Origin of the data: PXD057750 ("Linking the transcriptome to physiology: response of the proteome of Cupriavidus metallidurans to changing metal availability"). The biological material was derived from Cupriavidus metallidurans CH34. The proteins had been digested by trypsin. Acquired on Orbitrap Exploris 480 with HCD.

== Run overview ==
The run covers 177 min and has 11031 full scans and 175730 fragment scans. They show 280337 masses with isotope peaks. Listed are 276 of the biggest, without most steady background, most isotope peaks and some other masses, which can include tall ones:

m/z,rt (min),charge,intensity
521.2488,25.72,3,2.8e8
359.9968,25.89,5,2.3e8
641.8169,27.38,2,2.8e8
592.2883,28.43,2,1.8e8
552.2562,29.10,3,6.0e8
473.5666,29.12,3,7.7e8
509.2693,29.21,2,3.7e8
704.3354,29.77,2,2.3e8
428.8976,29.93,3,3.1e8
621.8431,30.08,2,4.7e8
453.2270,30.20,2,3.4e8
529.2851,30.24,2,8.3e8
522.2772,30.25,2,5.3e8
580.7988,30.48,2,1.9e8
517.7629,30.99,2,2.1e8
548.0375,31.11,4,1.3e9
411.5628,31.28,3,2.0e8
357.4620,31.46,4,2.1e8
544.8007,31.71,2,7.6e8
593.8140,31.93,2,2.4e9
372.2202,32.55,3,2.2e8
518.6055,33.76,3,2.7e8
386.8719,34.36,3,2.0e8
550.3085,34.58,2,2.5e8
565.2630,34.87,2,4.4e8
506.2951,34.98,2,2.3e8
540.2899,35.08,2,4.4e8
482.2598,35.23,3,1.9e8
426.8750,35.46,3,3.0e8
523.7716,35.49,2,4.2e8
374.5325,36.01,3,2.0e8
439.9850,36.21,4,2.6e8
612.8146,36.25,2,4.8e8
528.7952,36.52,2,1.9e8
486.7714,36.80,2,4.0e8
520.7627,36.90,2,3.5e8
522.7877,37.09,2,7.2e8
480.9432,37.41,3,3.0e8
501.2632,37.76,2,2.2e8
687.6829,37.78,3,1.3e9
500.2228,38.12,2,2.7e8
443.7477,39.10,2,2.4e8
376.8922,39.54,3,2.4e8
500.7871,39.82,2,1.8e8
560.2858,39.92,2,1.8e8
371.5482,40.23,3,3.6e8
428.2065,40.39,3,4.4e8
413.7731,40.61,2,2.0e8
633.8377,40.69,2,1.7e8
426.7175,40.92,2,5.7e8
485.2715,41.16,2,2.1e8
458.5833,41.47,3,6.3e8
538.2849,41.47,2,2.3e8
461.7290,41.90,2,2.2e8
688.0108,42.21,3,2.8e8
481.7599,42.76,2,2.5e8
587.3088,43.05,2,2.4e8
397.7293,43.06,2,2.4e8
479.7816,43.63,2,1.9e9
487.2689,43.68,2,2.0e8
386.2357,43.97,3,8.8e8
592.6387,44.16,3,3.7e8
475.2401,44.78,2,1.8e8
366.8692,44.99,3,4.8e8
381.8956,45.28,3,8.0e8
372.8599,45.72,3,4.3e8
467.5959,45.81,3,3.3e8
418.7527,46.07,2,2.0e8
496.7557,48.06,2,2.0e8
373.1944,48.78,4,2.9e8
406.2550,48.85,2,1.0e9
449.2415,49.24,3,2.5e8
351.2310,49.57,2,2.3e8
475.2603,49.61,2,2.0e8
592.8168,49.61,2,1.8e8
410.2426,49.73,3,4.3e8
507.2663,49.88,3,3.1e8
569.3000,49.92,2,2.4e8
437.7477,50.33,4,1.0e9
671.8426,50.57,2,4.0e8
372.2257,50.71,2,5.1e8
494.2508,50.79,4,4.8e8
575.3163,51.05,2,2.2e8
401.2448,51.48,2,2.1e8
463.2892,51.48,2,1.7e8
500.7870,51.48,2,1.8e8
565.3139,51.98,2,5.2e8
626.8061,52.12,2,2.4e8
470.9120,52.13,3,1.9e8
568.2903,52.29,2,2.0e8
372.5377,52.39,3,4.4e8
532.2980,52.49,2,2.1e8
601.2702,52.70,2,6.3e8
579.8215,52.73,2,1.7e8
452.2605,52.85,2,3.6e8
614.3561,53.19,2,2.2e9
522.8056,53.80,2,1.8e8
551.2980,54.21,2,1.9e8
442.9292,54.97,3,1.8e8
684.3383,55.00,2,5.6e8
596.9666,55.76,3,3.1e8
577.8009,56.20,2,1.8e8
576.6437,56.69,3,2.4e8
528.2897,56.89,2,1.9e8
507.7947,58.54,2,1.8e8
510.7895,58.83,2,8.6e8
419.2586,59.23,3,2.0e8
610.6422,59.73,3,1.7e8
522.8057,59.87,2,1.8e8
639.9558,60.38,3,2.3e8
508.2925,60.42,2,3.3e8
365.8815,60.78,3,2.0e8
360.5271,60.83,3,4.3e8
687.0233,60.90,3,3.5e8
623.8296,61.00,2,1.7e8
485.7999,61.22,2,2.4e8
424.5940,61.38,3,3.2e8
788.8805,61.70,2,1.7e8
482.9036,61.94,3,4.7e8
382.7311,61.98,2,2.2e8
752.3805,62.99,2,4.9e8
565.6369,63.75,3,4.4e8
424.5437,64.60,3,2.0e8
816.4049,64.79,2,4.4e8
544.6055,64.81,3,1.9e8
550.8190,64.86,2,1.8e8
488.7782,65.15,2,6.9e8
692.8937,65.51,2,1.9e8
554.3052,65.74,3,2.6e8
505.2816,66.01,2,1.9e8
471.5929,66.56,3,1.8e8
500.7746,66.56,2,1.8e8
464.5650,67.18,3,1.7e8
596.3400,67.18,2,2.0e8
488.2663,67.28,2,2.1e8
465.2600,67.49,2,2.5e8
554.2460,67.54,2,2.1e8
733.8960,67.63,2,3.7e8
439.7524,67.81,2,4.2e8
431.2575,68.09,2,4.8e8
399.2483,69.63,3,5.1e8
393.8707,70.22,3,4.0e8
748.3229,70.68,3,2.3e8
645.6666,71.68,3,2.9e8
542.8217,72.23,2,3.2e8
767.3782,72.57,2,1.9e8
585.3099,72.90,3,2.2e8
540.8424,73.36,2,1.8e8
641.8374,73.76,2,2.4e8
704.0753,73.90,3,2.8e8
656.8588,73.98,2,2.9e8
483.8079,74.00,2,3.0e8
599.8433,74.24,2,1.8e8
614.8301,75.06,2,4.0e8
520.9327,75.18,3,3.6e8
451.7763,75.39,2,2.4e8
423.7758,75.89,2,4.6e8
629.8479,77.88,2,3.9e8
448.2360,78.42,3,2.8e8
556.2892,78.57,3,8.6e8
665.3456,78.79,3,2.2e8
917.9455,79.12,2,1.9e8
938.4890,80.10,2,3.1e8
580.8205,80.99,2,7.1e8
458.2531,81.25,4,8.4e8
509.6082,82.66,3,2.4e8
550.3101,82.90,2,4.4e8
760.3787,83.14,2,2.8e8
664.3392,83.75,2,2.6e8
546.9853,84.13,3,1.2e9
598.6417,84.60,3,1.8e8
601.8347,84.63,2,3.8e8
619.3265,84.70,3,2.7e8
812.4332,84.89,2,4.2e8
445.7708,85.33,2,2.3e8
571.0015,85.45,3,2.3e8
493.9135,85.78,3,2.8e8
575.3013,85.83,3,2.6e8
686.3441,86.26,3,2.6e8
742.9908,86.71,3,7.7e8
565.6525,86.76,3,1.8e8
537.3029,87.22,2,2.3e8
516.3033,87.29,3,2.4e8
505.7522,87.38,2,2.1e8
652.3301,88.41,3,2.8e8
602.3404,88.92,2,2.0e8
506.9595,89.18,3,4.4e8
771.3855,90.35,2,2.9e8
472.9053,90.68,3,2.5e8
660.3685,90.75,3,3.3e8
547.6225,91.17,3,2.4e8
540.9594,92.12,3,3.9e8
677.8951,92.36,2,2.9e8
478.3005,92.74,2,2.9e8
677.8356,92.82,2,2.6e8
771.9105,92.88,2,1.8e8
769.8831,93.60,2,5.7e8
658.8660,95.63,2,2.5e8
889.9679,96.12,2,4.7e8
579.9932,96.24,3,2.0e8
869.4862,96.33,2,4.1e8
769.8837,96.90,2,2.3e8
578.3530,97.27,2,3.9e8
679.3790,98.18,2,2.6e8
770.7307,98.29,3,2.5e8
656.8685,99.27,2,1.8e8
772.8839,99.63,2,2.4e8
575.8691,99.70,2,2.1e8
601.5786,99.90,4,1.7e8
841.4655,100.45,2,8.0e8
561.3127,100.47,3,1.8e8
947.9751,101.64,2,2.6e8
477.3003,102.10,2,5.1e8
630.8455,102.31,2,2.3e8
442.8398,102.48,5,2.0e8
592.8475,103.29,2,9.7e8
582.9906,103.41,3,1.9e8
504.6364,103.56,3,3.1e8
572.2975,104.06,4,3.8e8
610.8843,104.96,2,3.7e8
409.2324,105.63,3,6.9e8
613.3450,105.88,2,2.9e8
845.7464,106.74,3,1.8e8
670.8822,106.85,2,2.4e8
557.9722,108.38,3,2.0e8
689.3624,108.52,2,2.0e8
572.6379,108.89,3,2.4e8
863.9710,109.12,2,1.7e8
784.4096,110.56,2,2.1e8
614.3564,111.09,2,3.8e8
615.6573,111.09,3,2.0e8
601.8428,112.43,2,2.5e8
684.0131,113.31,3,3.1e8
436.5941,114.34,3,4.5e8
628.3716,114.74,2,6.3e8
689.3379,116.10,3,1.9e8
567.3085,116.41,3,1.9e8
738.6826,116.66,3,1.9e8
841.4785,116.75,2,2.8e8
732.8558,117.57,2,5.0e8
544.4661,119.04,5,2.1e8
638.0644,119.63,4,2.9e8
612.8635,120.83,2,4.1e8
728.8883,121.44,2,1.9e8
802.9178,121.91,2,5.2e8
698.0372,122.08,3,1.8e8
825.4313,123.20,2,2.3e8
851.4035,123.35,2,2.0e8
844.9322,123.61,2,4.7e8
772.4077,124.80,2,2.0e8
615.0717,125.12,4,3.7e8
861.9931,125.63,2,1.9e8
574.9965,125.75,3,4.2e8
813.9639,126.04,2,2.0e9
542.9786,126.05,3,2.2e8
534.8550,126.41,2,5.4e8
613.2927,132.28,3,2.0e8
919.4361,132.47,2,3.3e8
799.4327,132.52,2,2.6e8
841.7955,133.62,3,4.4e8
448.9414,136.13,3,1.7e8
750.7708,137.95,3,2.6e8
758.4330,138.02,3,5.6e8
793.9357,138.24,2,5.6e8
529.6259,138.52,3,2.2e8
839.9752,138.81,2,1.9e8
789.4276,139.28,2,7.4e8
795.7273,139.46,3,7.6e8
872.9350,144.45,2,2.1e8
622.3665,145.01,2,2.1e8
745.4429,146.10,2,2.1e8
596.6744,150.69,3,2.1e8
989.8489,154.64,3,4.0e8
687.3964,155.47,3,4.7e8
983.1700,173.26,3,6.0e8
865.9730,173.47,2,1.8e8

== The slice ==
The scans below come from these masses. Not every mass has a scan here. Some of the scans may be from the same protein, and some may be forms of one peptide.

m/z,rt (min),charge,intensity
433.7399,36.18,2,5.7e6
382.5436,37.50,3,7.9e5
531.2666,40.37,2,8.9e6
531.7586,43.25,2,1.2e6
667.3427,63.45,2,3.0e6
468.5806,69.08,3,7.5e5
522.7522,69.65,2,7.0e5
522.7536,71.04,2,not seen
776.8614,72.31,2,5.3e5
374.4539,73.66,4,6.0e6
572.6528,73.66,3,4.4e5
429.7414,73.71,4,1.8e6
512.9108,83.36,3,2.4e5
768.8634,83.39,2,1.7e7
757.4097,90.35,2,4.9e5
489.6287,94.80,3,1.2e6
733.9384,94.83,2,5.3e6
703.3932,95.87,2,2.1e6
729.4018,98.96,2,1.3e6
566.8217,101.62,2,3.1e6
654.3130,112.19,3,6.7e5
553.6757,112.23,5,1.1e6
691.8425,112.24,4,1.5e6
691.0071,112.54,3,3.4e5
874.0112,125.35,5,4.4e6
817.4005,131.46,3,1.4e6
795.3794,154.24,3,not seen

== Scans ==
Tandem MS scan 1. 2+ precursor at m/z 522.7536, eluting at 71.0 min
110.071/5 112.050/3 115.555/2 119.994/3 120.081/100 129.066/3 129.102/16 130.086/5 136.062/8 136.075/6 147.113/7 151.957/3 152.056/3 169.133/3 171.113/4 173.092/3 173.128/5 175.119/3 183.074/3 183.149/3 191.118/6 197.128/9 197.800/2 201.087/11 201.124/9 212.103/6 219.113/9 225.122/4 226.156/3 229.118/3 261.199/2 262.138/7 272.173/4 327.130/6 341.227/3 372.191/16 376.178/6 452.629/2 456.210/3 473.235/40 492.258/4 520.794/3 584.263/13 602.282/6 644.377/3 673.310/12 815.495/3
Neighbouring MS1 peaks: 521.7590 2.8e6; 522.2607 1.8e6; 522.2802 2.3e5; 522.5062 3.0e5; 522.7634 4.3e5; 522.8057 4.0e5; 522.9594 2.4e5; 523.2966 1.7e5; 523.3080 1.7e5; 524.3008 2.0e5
What each peak is: 147.113: y1; 262.138: y2; 376.178: y3; 473.235: y4; 602.282: y5; 673.310: y6; 225.122: b2; 372.191: b3; 129.102: y1-H2O; 130.086: y1-NH3; 456.210: y4-NH3; 584.263: y5-H2O; 197.128: a2; 173.092: internal-AE-CO; 183.074: internal-AE-H2O; 191.118: internal-FA-CO; 201.087: internal-AE; 212.103: internal-PN; 219.113: internal-FA; 327.130: internal-PND; 120.081: immonium F
Interpretation: [Gln->pyro-Glu]-QLFAEPNDK (prob. 99%)

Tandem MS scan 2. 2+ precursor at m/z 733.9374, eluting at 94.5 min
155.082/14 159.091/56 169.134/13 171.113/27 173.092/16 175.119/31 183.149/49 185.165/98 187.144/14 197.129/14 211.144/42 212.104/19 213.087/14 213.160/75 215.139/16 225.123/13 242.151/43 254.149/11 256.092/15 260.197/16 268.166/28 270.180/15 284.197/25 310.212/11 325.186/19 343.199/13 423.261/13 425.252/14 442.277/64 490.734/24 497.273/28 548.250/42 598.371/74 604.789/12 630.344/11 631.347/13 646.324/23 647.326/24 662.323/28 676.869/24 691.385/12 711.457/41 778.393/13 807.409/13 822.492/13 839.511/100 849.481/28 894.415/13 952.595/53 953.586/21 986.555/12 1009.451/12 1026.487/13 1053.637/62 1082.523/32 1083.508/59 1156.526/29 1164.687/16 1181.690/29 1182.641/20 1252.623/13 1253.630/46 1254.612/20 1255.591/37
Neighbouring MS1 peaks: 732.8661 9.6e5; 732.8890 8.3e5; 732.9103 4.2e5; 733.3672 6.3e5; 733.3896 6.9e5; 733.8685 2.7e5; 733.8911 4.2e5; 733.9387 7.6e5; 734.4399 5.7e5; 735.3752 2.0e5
What each peak is: 175.119: y1; 442.277: y4; 598.371: y6; 711.457: y7; 839.511: y8; 952.595: y9; 1053.637: y10; 1181.690: y11; 173.092: b2; 425.252: y4-NH3; 822.492: y8-NH3; 1164.687: y11-NH3; 155.082: b2-H2O; 268.166: b3-H2O; 497.273: b5-H2O; 254.149: internal-GVP; 270.180: internal-LGV; 325.186: internal-TIQ-H2O; 343.199: internal-TIQ
Interpretation: ATIQTIQLGVPVAR (prob. 99%)

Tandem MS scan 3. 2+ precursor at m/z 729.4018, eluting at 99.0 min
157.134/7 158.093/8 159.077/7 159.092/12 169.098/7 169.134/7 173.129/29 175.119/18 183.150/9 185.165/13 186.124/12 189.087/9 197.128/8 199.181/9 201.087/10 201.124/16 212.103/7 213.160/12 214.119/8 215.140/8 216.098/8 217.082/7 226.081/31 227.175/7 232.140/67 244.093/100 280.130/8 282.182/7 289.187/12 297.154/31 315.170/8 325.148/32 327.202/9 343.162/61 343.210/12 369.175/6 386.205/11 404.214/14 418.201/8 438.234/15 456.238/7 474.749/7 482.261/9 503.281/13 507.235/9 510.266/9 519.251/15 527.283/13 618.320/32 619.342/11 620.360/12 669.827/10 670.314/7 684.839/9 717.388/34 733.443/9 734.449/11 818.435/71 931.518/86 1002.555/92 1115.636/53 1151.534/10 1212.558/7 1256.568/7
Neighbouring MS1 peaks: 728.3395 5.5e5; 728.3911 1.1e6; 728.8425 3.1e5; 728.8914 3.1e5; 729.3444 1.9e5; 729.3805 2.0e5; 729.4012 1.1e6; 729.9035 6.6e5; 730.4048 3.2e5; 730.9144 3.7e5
What each peak is: 175.119: y1; 232.140: y2; 418.201: y4; 519.251: y5; 618.320: y6; 717.388: y7; 818.435: y8; 931.518: y9; 1002.555: y10; 1115.636: y11; 244.093: b2; 343.162: b3; 527.283: b5; 158.093: y1-NH3; 226.081: b2-H2O; 325.148: b3-H2O; 438.234: b4-H2O; 216.098: a2; 173.129: internal-TV-CO; 185.165: internal-VL-CO; 186.124: internal-NV-CO; 197.128: internal-LT-H2O; 201.124: internal-TV; 213.160: internal-VL; 214.119: internal-NV; 215.140: internal-LT; 327.202: internal-NVL
Interpretation: ENVLALTVVTADGR (prob. 99%)

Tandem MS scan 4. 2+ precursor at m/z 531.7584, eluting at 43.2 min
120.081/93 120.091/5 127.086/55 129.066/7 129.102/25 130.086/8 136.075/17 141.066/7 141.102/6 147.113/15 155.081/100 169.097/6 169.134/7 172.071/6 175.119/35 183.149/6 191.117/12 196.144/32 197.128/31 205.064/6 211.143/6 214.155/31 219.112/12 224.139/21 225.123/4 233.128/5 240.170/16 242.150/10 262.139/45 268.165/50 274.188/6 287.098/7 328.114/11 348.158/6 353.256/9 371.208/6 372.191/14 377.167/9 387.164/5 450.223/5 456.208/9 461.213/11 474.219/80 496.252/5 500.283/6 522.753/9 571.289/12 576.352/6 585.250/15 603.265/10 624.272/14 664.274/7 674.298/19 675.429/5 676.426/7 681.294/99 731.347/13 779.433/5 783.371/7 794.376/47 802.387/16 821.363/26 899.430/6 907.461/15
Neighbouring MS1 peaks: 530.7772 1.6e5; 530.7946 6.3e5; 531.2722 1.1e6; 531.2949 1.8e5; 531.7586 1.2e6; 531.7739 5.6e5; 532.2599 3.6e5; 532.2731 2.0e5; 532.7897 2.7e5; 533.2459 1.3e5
What each peak is: 147.113: y1; 262.139: y2; 377.167: y3; 474.219: y4; 603.265: y5; 674.298: y6; 821.363: y7; 242.150: b2; 129.102: y1-H2O; 130.086: y1-NH3; 456.208: y4-H2O; 585.250: y5-H2O; 224.139: b2-H2O; 225.123: b2-NH3; 371.208: b3-H2O; 372.191: b3-NH3; 571.289: b5-H2O; 783.371: b7-H2O; 214.155: a2; 522.753: parent-H2O++; 328.114: internal-PN[Deamidated]D; 348.158: internal-FAE; 120.081: immonium F
Interpretation: QLFAEPN[Deamidated]DK (prob. 99%)

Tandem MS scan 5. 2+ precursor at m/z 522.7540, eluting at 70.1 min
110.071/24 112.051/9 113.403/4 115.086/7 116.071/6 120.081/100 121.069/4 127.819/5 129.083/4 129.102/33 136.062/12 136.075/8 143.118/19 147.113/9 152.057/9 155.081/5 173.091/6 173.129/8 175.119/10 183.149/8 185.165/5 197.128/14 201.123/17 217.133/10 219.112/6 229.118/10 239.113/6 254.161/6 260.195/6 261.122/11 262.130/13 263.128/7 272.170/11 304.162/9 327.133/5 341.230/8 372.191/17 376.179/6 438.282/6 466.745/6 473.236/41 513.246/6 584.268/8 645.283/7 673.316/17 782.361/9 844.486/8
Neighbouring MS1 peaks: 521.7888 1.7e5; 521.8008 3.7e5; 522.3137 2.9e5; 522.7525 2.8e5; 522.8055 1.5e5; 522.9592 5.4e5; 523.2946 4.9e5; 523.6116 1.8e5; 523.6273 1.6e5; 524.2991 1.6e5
The same precursor as scan 1. The peaks in common include that scan's b3, y1, y3, y4 and y6.
What each peak is: 147.113: y1; 376.179: y3; 473.236: y4; 673.316: y6; 372.191: b3; 129.102: y1-H2O; 584.268: y5-H2O; 197.128: a2; 120.081: immonium F
Interpretation: [Gln->pyro-Glu]-QLFAEPNDK (prob. 98%)

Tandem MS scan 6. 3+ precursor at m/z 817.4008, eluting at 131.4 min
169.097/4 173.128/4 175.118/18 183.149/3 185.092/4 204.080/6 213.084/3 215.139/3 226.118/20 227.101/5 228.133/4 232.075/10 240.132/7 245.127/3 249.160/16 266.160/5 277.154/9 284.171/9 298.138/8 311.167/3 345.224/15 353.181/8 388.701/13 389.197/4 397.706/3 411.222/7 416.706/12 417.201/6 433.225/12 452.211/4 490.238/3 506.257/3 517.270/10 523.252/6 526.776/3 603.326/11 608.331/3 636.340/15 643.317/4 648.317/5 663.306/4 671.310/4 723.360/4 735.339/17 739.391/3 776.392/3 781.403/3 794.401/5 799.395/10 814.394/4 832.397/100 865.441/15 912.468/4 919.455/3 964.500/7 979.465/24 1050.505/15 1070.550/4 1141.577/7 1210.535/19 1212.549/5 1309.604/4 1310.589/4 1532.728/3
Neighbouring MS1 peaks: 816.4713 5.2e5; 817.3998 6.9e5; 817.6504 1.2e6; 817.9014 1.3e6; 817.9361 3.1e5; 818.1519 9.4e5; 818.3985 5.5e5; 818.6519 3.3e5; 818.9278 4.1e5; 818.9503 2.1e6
What each peak is: 175.118: y1; 345.224: y3; 517.270: y5; 648.317: y6; 735.339: y7; 832.397: y8; 416.706: y8++; 979.465: y9; 490.238: y9++; 1050.505: y10; 1210.535: y11; 1309.604: y12; 277.154: b2; 799.395: b7; 912.468: b8; 1070.550: b10; 1141.577: b11; 814.394: y8-H2O; 249.160: a2; 185.092: internal-PS; 204.080: internal-C[Carbamidomethyl]A-CO; 226.118: internal-PQ; 227.101: internal-PE; 232.075: internal-C[Carbamidomethyl]A; 245.127: internal-FP; 298.138: internal-PEA; 411.222: internal-PEAI; 452.211: internal-PQPE; 523.252: internal-PQPEA
Interpretation: LYPQPEAISAAVC[Carbamidomethyl]AFPSMGDAVR (prob. 99%)

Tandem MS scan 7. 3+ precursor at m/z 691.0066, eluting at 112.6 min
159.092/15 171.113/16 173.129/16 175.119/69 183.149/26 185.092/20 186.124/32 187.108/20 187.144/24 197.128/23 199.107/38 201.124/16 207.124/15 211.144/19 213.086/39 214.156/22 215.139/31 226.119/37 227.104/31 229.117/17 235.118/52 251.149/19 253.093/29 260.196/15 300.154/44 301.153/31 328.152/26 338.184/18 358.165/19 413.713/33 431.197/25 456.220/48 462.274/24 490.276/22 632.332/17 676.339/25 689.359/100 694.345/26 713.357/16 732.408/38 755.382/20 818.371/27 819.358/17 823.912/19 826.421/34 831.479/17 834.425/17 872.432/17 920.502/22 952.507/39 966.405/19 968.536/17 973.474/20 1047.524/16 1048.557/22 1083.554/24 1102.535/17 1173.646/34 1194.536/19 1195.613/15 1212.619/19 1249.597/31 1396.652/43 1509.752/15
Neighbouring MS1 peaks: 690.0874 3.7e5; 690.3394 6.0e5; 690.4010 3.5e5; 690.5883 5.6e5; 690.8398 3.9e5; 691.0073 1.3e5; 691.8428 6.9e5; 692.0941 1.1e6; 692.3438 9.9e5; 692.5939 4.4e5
What each peak is: 175.119: y1; 632.332: y6; 689.359: y7; 826.421: y8; 413.713: y8++; 973.474: y9; 1102.535: y10; 1249.597: y11; 1396.652: y12; 1509.752: y13; 755.382: y13++; 823.912: y14++; 872.432: y15++; 227.104: b2; 328.152: b3; 199.107: a2; 300.154: a3
Interpretation: PETPHLFFEFHGTEAGVR (prob. 99%)

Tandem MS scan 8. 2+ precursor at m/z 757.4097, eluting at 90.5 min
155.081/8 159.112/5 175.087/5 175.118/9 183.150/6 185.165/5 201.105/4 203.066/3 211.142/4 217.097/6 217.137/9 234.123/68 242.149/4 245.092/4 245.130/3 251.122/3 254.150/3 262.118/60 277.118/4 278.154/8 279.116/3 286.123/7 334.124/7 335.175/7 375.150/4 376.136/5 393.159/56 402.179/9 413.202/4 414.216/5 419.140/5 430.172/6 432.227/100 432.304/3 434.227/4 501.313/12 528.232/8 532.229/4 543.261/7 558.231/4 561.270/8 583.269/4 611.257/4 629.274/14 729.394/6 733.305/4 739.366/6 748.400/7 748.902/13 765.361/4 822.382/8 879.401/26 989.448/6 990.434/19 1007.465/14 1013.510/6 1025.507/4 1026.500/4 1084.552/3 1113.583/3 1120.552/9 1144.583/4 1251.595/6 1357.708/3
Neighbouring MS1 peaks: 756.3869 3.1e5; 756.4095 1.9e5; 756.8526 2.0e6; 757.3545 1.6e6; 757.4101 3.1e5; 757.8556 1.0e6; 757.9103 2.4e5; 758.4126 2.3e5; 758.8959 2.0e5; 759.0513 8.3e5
What each peak is: 175.118: y1; 501.313: y5; 1113.583: y11; 1357.708: y13; 414.216: b7++; 1013.510: b9; 1084.552: b10; 748.400: parent-H2O++; 748.902: parent-NH3++
Interpretation: RPFPSELADALAAR (prob. 90%)
Probably mixed in: NFMIQGGGFEPGMK (2+, m/z 756.85): 262.118: b2; 278.154: y2; 335.175: y3; 393.159: b3; 432.227: y4; 561.270: y5; 765.361: y7; 822.382: y8; 879.401: y9; 1007.465: y10

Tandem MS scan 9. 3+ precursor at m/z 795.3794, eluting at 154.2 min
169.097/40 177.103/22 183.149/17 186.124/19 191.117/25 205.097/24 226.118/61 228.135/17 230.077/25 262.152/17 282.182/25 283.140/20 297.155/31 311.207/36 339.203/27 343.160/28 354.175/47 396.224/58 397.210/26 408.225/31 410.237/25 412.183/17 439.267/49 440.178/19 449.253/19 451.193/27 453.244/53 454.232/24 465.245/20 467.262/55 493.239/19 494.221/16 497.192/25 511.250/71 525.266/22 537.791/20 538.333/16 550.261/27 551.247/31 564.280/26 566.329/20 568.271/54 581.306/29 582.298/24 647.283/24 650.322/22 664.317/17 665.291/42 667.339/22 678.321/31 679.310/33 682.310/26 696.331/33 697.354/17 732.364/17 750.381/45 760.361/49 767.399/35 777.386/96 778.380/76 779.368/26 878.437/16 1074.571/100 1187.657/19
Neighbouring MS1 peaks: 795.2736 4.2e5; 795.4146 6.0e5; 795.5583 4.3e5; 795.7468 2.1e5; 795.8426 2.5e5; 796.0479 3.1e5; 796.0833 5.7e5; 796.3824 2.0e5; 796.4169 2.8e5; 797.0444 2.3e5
What each peak is: no ion series assigned
Interpretation: no reliable match

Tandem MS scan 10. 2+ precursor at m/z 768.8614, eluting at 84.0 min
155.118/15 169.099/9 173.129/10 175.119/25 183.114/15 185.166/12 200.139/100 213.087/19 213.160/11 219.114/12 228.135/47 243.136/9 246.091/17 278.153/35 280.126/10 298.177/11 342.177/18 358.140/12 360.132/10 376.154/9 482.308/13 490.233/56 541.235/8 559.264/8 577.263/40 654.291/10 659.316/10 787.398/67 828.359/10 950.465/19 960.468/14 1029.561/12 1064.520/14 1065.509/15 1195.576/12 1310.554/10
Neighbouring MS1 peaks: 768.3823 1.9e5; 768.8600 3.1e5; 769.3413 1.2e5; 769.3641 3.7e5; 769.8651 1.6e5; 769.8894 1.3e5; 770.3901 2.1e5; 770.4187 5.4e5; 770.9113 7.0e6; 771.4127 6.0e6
What each peak is: 278.153: y2; 490.233: y4; 577.263: y5; 787.398: y7; 950.465: y8; 1064.520: y9; 228.135: b2; 342.177: b3; 960.468: b8; 376.154: y3-NH3; 200.139: a2; 213.087: internal-PD; 246.091: internal-NM; 298.177: internal-PLS; 360.132: internal-NMN
Interpretation: NINMNYPLSPDMK (prob. 99%)

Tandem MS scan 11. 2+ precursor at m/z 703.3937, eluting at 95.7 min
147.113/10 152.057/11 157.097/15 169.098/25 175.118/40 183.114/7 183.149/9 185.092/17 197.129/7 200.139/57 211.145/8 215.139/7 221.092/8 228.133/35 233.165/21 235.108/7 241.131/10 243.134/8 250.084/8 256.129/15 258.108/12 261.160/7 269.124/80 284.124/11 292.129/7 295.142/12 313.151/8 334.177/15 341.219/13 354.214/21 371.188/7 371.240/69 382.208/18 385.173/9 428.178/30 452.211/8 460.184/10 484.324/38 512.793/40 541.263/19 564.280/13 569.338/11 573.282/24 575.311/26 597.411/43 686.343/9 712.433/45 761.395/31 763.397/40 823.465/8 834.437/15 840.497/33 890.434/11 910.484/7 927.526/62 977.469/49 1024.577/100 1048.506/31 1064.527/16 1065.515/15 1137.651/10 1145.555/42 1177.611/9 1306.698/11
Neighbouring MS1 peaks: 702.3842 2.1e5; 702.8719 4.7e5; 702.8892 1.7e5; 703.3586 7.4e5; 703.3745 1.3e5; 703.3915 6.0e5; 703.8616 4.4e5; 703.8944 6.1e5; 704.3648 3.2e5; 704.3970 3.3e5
What each peak is: no ion series assigned
Interpretation: no confident match
Seems to contain ions of: NLLTEAPGESVFK (2+, m/z 702.87): 147.113: y1; 228.133: b2; 341.219: b3; 763.397: y7; 834.437: y8; 1064.527: y10; 1177.611: y11

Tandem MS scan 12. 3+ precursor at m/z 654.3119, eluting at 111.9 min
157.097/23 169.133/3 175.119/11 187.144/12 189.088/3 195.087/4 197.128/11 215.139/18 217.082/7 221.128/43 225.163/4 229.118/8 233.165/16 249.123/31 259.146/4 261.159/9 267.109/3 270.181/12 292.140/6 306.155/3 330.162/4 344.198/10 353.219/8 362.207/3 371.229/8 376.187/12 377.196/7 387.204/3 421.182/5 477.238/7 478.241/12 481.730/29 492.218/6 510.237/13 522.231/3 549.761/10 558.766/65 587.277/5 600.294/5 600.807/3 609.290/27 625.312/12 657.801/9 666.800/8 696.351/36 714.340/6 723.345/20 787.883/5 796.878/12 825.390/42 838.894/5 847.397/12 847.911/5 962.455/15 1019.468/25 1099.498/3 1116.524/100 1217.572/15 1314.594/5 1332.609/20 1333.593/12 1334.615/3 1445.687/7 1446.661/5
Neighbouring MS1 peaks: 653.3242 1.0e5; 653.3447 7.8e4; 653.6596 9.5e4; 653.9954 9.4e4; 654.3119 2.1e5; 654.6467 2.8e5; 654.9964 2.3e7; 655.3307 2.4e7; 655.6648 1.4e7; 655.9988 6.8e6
What each peak is: no ion series assigned
Interpretation: no confident match
Seems to contain ions of: GVITFLDTPGHEAFTAMR (3+, m/z 655.00): 157.097: b2; 175.119: y1; 270.181: b3; 371.229: b4; 377.196: y3; 478.241: y4; 625.312: y5; 696.351: y6; 825.390: y7; 962.455: y8; 1019.468: y9; 1116.524: y10; 1217.572: y11; 1445.687: y13

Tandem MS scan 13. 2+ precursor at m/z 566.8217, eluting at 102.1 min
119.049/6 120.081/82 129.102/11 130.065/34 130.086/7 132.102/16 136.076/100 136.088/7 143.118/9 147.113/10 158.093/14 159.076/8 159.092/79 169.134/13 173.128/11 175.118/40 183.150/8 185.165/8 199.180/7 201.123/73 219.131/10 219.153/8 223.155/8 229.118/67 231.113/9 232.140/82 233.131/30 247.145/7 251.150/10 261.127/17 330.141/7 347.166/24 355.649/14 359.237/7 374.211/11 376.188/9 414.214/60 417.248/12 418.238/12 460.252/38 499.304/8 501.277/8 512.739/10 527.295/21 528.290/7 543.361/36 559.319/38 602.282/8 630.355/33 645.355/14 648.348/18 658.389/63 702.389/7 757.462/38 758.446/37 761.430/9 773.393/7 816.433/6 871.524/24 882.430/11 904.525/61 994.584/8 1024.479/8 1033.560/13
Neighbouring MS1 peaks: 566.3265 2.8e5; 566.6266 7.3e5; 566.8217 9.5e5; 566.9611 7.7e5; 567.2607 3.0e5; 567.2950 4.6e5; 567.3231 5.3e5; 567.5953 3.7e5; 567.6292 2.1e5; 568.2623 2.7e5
What each peak is: 175.118: y1; 359.237: y3; 543.361: y5; 658.389: y6; 757.462: y7; 904.525: y8; 1033.560: y9; 229.118: b2; 376.188: b3; 158.093: y1-NH3; 201.123: a2; 120.081: immonium F
Interpretation: VEFVDALAIR (prob. 99%)

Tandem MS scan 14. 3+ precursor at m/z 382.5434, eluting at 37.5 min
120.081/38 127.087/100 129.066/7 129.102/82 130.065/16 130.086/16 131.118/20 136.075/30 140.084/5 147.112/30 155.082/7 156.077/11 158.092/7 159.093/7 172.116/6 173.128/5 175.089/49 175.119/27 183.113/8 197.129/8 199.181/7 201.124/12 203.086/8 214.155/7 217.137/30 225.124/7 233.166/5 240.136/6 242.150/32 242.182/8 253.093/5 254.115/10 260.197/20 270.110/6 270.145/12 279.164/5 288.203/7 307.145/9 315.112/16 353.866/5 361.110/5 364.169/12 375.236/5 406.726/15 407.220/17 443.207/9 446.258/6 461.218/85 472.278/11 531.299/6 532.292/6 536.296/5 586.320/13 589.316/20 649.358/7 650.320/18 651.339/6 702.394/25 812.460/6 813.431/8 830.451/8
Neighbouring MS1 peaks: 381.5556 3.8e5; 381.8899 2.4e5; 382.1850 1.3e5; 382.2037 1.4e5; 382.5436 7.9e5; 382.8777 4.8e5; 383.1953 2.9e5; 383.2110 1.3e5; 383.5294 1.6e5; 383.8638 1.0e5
What each peak is: 147.112: y1; 307.145: y2; 364.169: y3; 461.218: y4; 589.316: y5; 702.394: y6; 830.451: y7; 472.278: y8++; 203.086: b2; 129.102: y1-H2O; 130.086: y1-NH3; 443.207: y4-H2O; 813.431: y7-NH3; 407.220: y7-NH3++; 175.089: a2; 315.112: internal-PGC[Carbamidomethyl]
Interpretation: AMLQLKPGC[Carbamidomethyl]K (prob. 99%)

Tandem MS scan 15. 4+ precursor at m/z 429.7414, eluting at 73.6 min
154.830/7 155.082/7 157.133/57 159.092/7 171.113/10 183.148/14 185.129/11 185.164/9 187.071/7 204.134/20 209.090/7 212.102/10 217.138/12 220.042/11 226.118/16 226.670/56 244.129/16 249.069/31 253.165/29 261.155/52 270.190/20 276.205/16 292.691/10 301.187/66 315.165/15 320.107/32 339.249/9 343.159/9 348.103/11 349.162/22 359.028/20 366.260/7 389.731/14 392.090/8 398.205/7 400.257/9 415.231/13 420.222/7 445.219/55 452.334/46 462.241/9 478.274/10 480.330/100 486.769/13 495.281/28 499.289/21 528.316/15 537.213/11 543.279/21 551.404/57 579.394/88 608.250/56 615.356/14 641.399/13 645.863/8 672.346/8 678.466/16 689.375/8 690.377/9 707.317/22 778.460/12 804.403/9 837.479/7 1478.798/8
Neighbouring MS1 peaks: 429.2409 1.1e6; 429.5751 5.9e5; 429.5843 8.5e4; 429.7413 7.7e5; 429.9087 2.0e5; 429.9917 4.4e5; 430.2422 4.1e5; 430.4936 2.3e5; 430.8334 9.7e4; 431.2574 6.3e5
What each peak is: 204.134: y2; 301.187: y3; 415.231: y4; 528.316: y5; 641.399: y6; 778.460: y7; 389.731: y7++; 495.281: y9++; 185.129: b2; 499.289: b5; 398.205: y4-NH3; 486.769: y9-NH3++; 157.133: a2; 315.165: internal-KDA; 349.162: internal-PNH; 478.274: internal-NHIL; 689.375: internal-PNHILN
Interpretation: AIKDALDPNHILNPGK (prob. 99%)

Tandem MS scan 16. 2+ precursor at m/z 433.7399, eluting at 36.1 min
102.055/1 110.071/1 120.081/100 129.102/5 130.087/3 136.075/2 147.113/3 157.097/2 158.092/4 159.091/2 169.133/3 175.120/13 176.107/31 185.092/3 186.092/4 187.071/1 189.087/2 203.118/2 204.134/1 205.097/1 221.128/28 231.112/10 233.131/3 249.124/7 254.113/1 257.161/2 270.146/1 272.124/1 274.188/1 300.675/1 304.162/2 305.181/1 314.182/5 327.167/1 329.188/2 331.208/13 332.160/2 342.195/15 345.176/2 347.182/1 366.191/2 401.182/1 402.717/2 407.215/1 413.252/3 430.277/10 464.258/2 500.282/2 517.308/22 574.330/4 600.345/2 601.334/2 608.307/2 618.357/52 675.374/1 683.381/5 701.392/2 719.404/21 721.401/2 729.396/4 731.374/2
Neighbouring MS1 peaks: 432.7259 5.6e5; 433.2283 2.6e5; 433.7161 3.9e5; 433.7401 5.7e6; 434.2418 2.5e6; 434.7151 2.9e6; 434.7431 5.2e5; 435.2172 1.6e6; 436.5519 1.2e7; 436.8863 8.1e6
What each peak is: 175.120: y1; 274.188: y2; 331.208: y3; 430.277: y4; 517.308: y5; 618.357: y6; 719.404: y7; 249.124: b2; 158.092: y1-NH3; 257.161: y2-NH3; 314.182: y3-NH3; 413.252: y4-NH3; 500.282: y5-NH3; 600.345: y6-H2O; 601.334: y6-NH3; 300.675: y6-H2O++; 701.392: y7-H2O; 231.112: b2-H2O; 332.160: b3-H2O; 221.128: a2; 129.102: internal-VG-CO; 157.097: internal-VG; 189.087: internal-TS; 345.176: internal-TSVG; 120.081: immonium F
Interpretation: FTTSVGVR (prob. 99%)

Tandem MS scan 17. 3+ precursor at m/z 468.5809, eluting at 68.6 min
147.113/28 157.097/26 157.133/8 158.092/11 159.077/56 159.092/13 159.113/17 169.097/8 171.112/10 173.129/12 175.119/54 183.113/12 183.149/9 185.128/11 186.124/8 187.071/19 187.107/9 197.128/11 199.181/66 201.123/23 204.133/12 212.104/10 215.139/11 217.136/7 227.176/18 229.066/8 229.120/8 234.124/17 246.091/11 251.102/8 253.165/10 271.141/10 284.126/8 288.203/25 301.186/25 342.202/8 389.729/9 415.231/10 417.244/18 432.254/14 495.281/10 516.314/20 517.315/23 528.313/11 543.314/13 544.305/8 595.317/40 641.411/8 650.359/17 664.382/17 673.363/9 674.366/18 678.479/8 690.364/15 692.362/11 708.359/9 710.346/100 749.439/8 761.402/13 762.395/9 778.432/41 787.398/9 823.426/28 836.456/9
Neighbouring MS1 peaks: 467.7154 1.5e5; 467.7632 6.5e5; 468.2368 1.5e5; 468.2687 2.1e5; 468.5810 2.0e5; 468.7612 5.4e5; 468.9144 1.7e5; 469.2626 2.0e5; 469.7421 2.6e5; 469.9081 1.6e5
Relative to scan 15, the neutral mass is about 312.22 Da lighter. Shared peaks include that scan's y2, y3, y4, y5, y7++ and y9++. Shifted by that mass: scan 15's b5 to 187.071 (b2 here).
What each peak is: 147.113: y1; 204.133: y2; 301.186: y3; 415.231: y4; 528.313: y5; 389.729: y7++; 495.281: y9++; 187.071: b2; 186.124: y2-H2O; 187.107: y2-NH3; 159.077: a2
Interpretation: DALDPNHILNPGK (prob. 99%)
Probably mixed in: LLDYLSGR (2+, m/z 468.76): 175.119: y1; 227.176: b2; 342.202: b3; 432.254: y4; 595.317: y5; 710.346: y6; 823.426: y7

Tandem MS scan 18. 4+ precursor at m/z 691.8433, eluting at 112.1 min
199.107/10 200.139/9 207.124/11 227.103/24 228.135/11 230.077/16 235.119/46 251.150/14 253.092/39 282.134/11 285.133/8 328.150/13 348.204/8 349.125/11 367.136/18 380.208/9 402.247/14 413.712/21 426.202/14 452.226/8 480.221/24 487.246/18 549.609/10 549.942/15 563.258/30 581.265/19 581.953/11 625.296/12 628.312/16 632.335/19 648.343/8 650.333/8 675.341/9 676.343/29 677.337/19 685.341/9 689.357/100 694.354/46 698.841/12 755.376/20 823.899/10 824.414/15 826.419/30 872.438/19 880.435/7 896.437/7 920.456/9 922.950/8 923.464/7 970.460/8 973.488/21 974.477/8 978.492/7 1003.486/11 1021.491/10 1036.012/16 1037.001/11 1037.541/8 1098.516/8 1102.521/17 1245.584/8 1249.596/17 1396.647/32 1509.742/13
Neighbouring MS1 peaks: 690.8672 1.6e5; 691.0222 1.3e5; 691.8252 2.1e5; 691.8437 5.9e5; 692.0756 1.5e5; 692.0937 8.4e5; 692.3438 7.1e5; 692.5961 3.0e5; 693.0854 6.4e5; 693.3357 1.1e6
Compared with scan 7, the neutral mass is about 693.35 Da heavier. The peaks in common include scan 7's y9, y10, y11, y12, y13, y13++, y14++ and y15++. Shifted by that mass: scan 7's b2 to 920.456 (b8 here), b3 to 1021.491 (b9 here).
What each peak is: 402.247: y4; 632.335: y6; 689.357: y7; 826.419: y8; 413.712: y8++; 973.488: y9; 487.246: y9++; 1102.521: y10; 1249.596: y11; 625.296: y11++; 1396.647: y12; 698.841: y12++; 1509.742: y13; 755.376: y13++; 823.899: y14++; 549.609: y14+++; 872.438: y15++; 581.953: y15+++; 922.950: y16++; 1036.012: y18++; 253.092: b2; 367.136: b3; 480.221: b4; 581.265: b5; 694.354: b6; 920.456: b8; 1021.491: b9; 628.312: b11++; 896.437: b15++; 978.492: y17-H2O++; 349.125: b3-H2O; 563.258: b5-H2O; 282.134: b5-H2O++; 676.343: b6-H2O; 677.337: b6-NH3; 1003.486: b9-H2O; 452.226: a4; 199.107: internal-TP; 200.139: internal-NL-CO; 207.124: internal-PH-CO; 227.103: internal-PE; 228.135: internal-NL; 230.077: internal-DN; 235.119: internal-PH; 251.150: internal-HL; 285.133: internal-FH; 328.150: internal-PET; 348.204: internal-PHL; 549.942: y14+++ isotope
Interpretation: HDNLTLPETPHLFFEFHGTEAGVR (prob. 99%)

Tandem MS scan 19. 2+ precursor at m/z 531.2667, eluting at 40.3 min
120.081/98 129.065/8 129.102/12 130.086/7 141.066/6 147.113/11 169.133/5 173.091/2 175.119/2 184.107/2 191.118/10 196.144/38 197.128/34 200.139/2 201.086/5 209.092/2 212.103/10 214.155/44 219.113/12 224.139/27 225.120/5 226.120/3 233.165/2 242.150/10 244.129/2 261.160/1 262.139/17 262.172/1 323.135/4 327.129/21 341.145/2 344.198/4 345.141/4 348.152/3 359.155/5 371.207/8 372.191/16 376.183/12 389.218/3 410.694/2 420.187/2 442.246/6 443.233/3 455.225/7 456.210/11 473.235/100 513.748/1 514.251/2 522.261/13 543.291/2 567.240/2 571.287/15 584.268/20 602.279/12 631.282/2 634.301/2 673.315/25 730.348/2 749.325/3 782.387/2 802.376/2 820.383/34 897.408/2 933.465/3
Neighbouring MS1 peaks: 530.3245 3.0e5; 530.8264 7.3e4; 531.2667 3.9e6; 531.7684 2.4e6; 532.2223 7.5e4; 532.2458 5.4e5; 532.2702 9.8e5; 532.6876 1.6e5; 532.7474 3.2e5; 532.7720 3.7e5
Compared with scan 4, the neutral mass is about 0.98 Da lighter. The peaks in common include that scan's b2, y1 and y2. Moved by the same mass: that scan's y3 to 376.183, y4 to 473.235, y5 to 602.279, y6 to 673.315, y7 to 820.383.
What each peak is: 147.113: y1; 262.139: y2; 376.183: y3; 473.235: y4; 602.279: y5; 673.315: y6; 820.383: y7; 410.694: y7++; 933.465: y8; 242.150: b2; 389.218: b3; 129.102: y1-H2O; 130.086: y1-NH3; 244.129: y2-H2O; 359.155: y3-NH3; 455.225: y4-H2O; 456.210: y4-NH3; 584.268: y5-H2O; 802.376: y7-H2O; 224.139: b2-H2O; 225.120: b2-NH3; 371.207: b3-H2O; 372.191: b3-NH3; 442.246: b4-H2O; 443.233: b4-NH3; 571.287: b5-H2O; 782.387: b7-H2O; 897.408: b8-H2O; 214.155: a2; 522.261: parent-H2O++; 173.091: internal-AE-CO; 184.107: internal-PN-CO; 191.118: internal-FA-CO; 201.086: internal-AE; 212.103: internal-PN; 219.113: internal-FA; 233.165: internal-LF-CO; 261.160: internal-LF; 323.135: internal-EPN-H2O; 327.129: internal-PND; 341.145: internal-EPN; 120.081: immonium F
Interpretation: QLFAEPNDK (prob. 99%)

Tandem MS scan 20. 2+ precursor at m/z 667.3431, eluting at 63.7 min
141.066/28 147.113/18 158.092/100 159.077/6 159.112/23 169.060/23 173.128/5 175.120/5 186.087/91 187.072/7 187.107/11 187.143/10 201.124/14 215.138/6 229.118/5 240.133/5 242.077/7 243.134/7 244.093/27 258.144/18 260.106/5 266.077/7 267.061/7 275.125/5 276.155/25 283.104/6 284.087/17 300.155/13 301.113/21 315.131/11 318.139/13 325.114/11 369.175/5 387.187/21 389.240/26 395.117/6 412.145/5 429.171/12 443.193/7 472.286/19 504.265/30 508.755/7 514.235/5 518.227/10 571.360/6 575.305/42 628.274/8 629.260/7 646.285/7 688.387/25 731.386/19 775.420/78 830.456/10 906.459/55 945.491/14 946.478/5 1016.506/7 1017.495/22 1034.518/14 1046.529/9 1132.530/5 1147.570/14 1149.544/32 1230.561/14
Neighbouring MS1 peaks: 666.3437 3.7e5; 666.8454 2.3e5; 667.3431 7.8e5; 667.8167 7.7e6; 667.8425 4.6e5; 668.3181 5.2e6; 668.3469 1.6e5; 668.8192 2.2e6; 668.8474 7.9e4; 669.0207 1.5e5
What each peak is: 175.120: y1; 472.286: y4; 571.360: y5; 731.386: y6; 830.456: y7; 945.491: y8; 1046.529: y9; 1147.570: y10; 187.107: b2; 158.092: y1-NH3; 159.112: a2
Interpretation: SVTTDVC[Carbamidomethyl]VPISR (prob. 99%)
Probably mixed in: NADQMSLADIEK (2+, m/z 667.82): 147.113: y1; 186.087: b2; 276.155: y2; 301.113: b3; 389.240: y3; 429.171: b4; 504.265: y4; 575.305: y5; 688.387: y6; 775.420: y7; 906.459: y8; 1034.518: y9; 1149.544: y10

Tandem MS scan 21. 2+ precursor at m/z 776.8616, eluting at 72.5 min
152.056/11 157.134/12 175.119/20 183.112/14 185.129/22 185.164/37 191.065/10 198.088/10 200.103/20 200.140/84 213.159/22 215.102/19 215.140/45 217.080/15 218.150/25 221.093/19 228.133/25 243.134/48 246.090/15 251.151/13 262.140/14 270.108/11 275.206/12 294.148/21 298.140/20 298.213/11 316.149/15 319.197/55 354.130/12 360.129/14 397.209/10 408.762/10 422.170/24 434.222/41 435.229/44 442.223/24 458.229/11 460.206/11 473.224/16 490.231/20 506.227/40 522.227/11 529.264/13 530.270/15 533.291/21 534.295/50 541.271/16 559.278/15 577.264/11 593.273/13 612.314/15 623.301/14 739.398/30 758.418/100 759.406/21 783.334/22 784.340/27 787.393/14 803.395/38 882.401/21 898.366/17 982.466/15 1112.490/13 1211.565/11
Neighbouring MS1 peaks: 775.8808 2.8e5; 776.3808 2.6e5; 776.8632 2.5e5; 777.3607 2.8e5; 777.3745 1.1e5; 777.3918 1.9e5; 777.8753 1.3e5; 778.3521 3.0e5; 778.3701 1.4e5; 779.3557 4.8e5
Compared with scan 10, the neutral mass is about 16.00 Da heavier. The peaks in common include scan 10's b2. Moved by the same mass: scan 10's y2 to 294.148, y4 to 506.227, y7 to 803.395.
What each peak is: 294.148: y2; 506.227: y4; 803.395: y7; 228.133: b2; 529.264: y5-CH4SO; 739.398: y7-CH4SO; 200.140: a2
Interpretation: NINMNYPLSPDM[Oxidation]K (prob. 95%)

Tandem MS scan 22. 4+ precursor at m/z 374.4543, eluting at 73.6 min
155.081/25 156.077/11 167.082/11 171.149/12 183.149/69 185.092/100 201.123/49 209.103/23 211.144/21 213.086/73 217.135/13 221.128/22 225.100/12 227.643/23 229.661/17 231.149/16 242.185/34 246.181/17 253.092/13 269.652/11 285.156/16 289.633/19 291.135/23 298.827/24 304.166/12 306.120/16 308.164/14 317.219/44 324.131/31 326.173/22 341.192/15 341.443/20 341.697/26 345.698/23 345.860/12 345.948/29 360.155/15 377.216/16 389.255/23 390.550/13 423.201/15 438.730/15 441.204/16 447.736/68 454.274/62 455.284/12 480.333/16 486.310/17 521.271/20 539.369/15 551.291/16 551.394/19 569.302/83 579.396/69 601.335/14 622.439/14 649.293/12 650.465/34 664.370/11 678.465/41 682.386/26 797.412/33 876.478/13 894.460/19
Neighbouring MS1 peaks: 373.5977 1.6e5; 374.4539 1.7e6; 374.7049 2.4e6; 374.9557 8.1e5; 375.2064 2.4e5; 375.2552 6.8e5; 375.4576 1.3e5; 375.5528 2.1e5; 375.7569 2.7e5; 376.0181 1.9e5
What each peak is: no ion series assigned
Interpretation: no peptide assigned

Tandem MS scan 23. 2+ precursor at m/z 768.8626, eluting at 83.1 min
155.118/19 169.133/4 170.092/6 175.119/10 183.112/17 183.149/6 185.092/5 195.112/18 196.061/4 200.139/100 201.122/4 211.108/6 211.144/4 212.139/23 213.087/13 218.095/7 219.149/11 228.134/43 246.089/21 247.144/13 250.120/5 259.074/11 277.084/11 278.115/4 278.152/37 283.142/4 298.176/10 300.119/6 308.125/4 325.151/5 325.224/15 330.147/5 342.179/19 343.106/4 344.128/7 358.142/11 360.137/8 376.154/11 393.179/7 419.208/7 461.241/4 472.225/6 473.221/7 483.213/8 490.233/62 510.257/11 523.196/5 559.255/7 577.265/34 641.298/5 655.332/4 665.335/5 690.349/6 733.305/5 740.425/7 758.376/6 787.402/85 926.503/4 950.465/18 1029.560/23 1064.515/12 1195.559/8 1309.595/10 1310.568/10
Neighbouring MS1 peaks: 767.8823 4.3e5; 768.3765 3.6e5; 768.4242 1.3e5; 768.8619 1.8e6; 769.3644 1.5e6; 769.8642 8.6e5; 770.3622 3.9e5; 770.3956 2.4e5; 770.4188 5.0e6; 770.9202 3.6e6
The same precursor as scan 10. Shared peaks include that scan's b2, b3, y2, y4, y5, y7, y8 and y9.
What each peak is: 278.152: y2; 393.179: y3; 490.233: y4; 577.265: y5; 690.349: y6; 787.402: y7; 950.465: y8; 1064.515: y9; 1195.559: y10; 1309.595: y11; 228.134: b2; 342.179: b3; 473.221: b4; 376.154: y3-NH3; 472.225: y4-H2O; 559.255: y5-H2O; 211.108: b2-NH3; 325.151: b3-NH3; 733.305: b6-NH3; 200.139: a2; 183.112: internal-LS-H2O; 183.149: internal-PL-CO; 185.092: internal-SP; 201.122: internal-LS; 211.144: internal-PL; 213.087: internal-PD; 218.095: internal-NM-CO; 246.089: internal-NM; 250.120: internal-NY-CO; 278.115: internal-NY; 298.176: internal-PLS; 300.119: internal-SPD; 344.128: internal-PDM; 461.241: internal-YPLS; 510.257: internal-PLSPD; 523.196: internal-NMNY; 641.298: internal-PLSPDM
Interpretation: NINMNYPLSPDMK (prob. 99%)

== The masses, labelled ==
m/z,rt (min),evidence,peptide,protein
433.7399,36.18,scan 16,FTTSVGVR,dld
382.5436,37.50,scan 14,AMLQLKPGC[Carbamidomethyl]K,dld
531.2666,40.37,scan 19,QLFAEPNDK,gltI
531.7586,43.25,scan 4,QLFAEPN[Deamidated]DK,gltI
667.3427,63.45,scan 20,SVTTDVC[Carbamidomethyl]VPISR,dld
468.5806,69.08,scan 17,DALDPNHILNPGK,dld
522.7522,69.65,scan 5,[Gln->pyro-Glu]-QLFAEPNDK,gltI
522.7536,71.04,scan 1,[Gln->pyro-Glu]-QLFAEPNDK,gltI
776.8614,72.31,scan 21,NINMNYPLSPDM[Oxidation]K,gltI
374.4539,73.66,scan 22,unassigned,-
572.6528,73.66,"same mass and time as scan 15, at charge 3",AIKDALDPNHILNPGK,dld
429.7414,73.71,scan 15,AIKDALDPNHILNPGK,dld
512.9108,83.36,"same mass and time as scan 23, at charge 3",NINMNYPLSPDMK,gltI
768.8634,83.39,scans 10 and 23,NINMNYPLSPDMK,gltI
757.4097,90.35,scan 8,RPFPSELADALAAR,dld
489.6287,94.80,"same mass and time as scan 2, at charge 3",ATIQTIQLGVPVAR,dld
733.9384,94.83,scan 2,ATIQTIQLGVPVAR,dld
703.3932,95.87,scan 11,unassigned,-
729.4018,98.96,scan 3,ENVLALTVVTADGR,dld
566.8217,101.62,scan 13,VEFVDALAIR,dld
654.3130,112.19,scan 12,unassigned,-
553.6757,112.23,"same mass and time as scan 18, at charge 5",HDNLTLPETPHLFFEFHGTEAGVR,dld
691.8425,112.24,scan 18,HDNLTLPETPHLFFEFHGTEAGVR,dld
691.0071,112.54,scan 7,PETPHLFFEFHGTEAGVR,dld
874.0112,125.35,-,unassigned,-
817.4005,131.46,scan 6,LYPQPEAISAAVC[Carbamidomethyl]AFPSMGDAVR,dld
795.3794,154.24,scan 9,unassigned,-

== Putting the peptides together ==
- Scans 1, 4, 5, 10, 19, 21 and 23: 2 peptides of Glutamate and aspartate transporter subunit periplasmic-binding component of ABC superfamily (gltI, Q1LQI9). These scans cover residues 278-299 of its 302 residues.
- Scans 2, 3, 6, 7, 8, 13, 14, 15, 16, 17, 18 and 20: 12 peptides of D-lactate dehydrogenase (cytochrome) (dld, Q1LJ79). These scans cover residues 36-49, 54-61, 195-208, 246-292, 297-320, 360-381 and 474-489 of its 495 residues.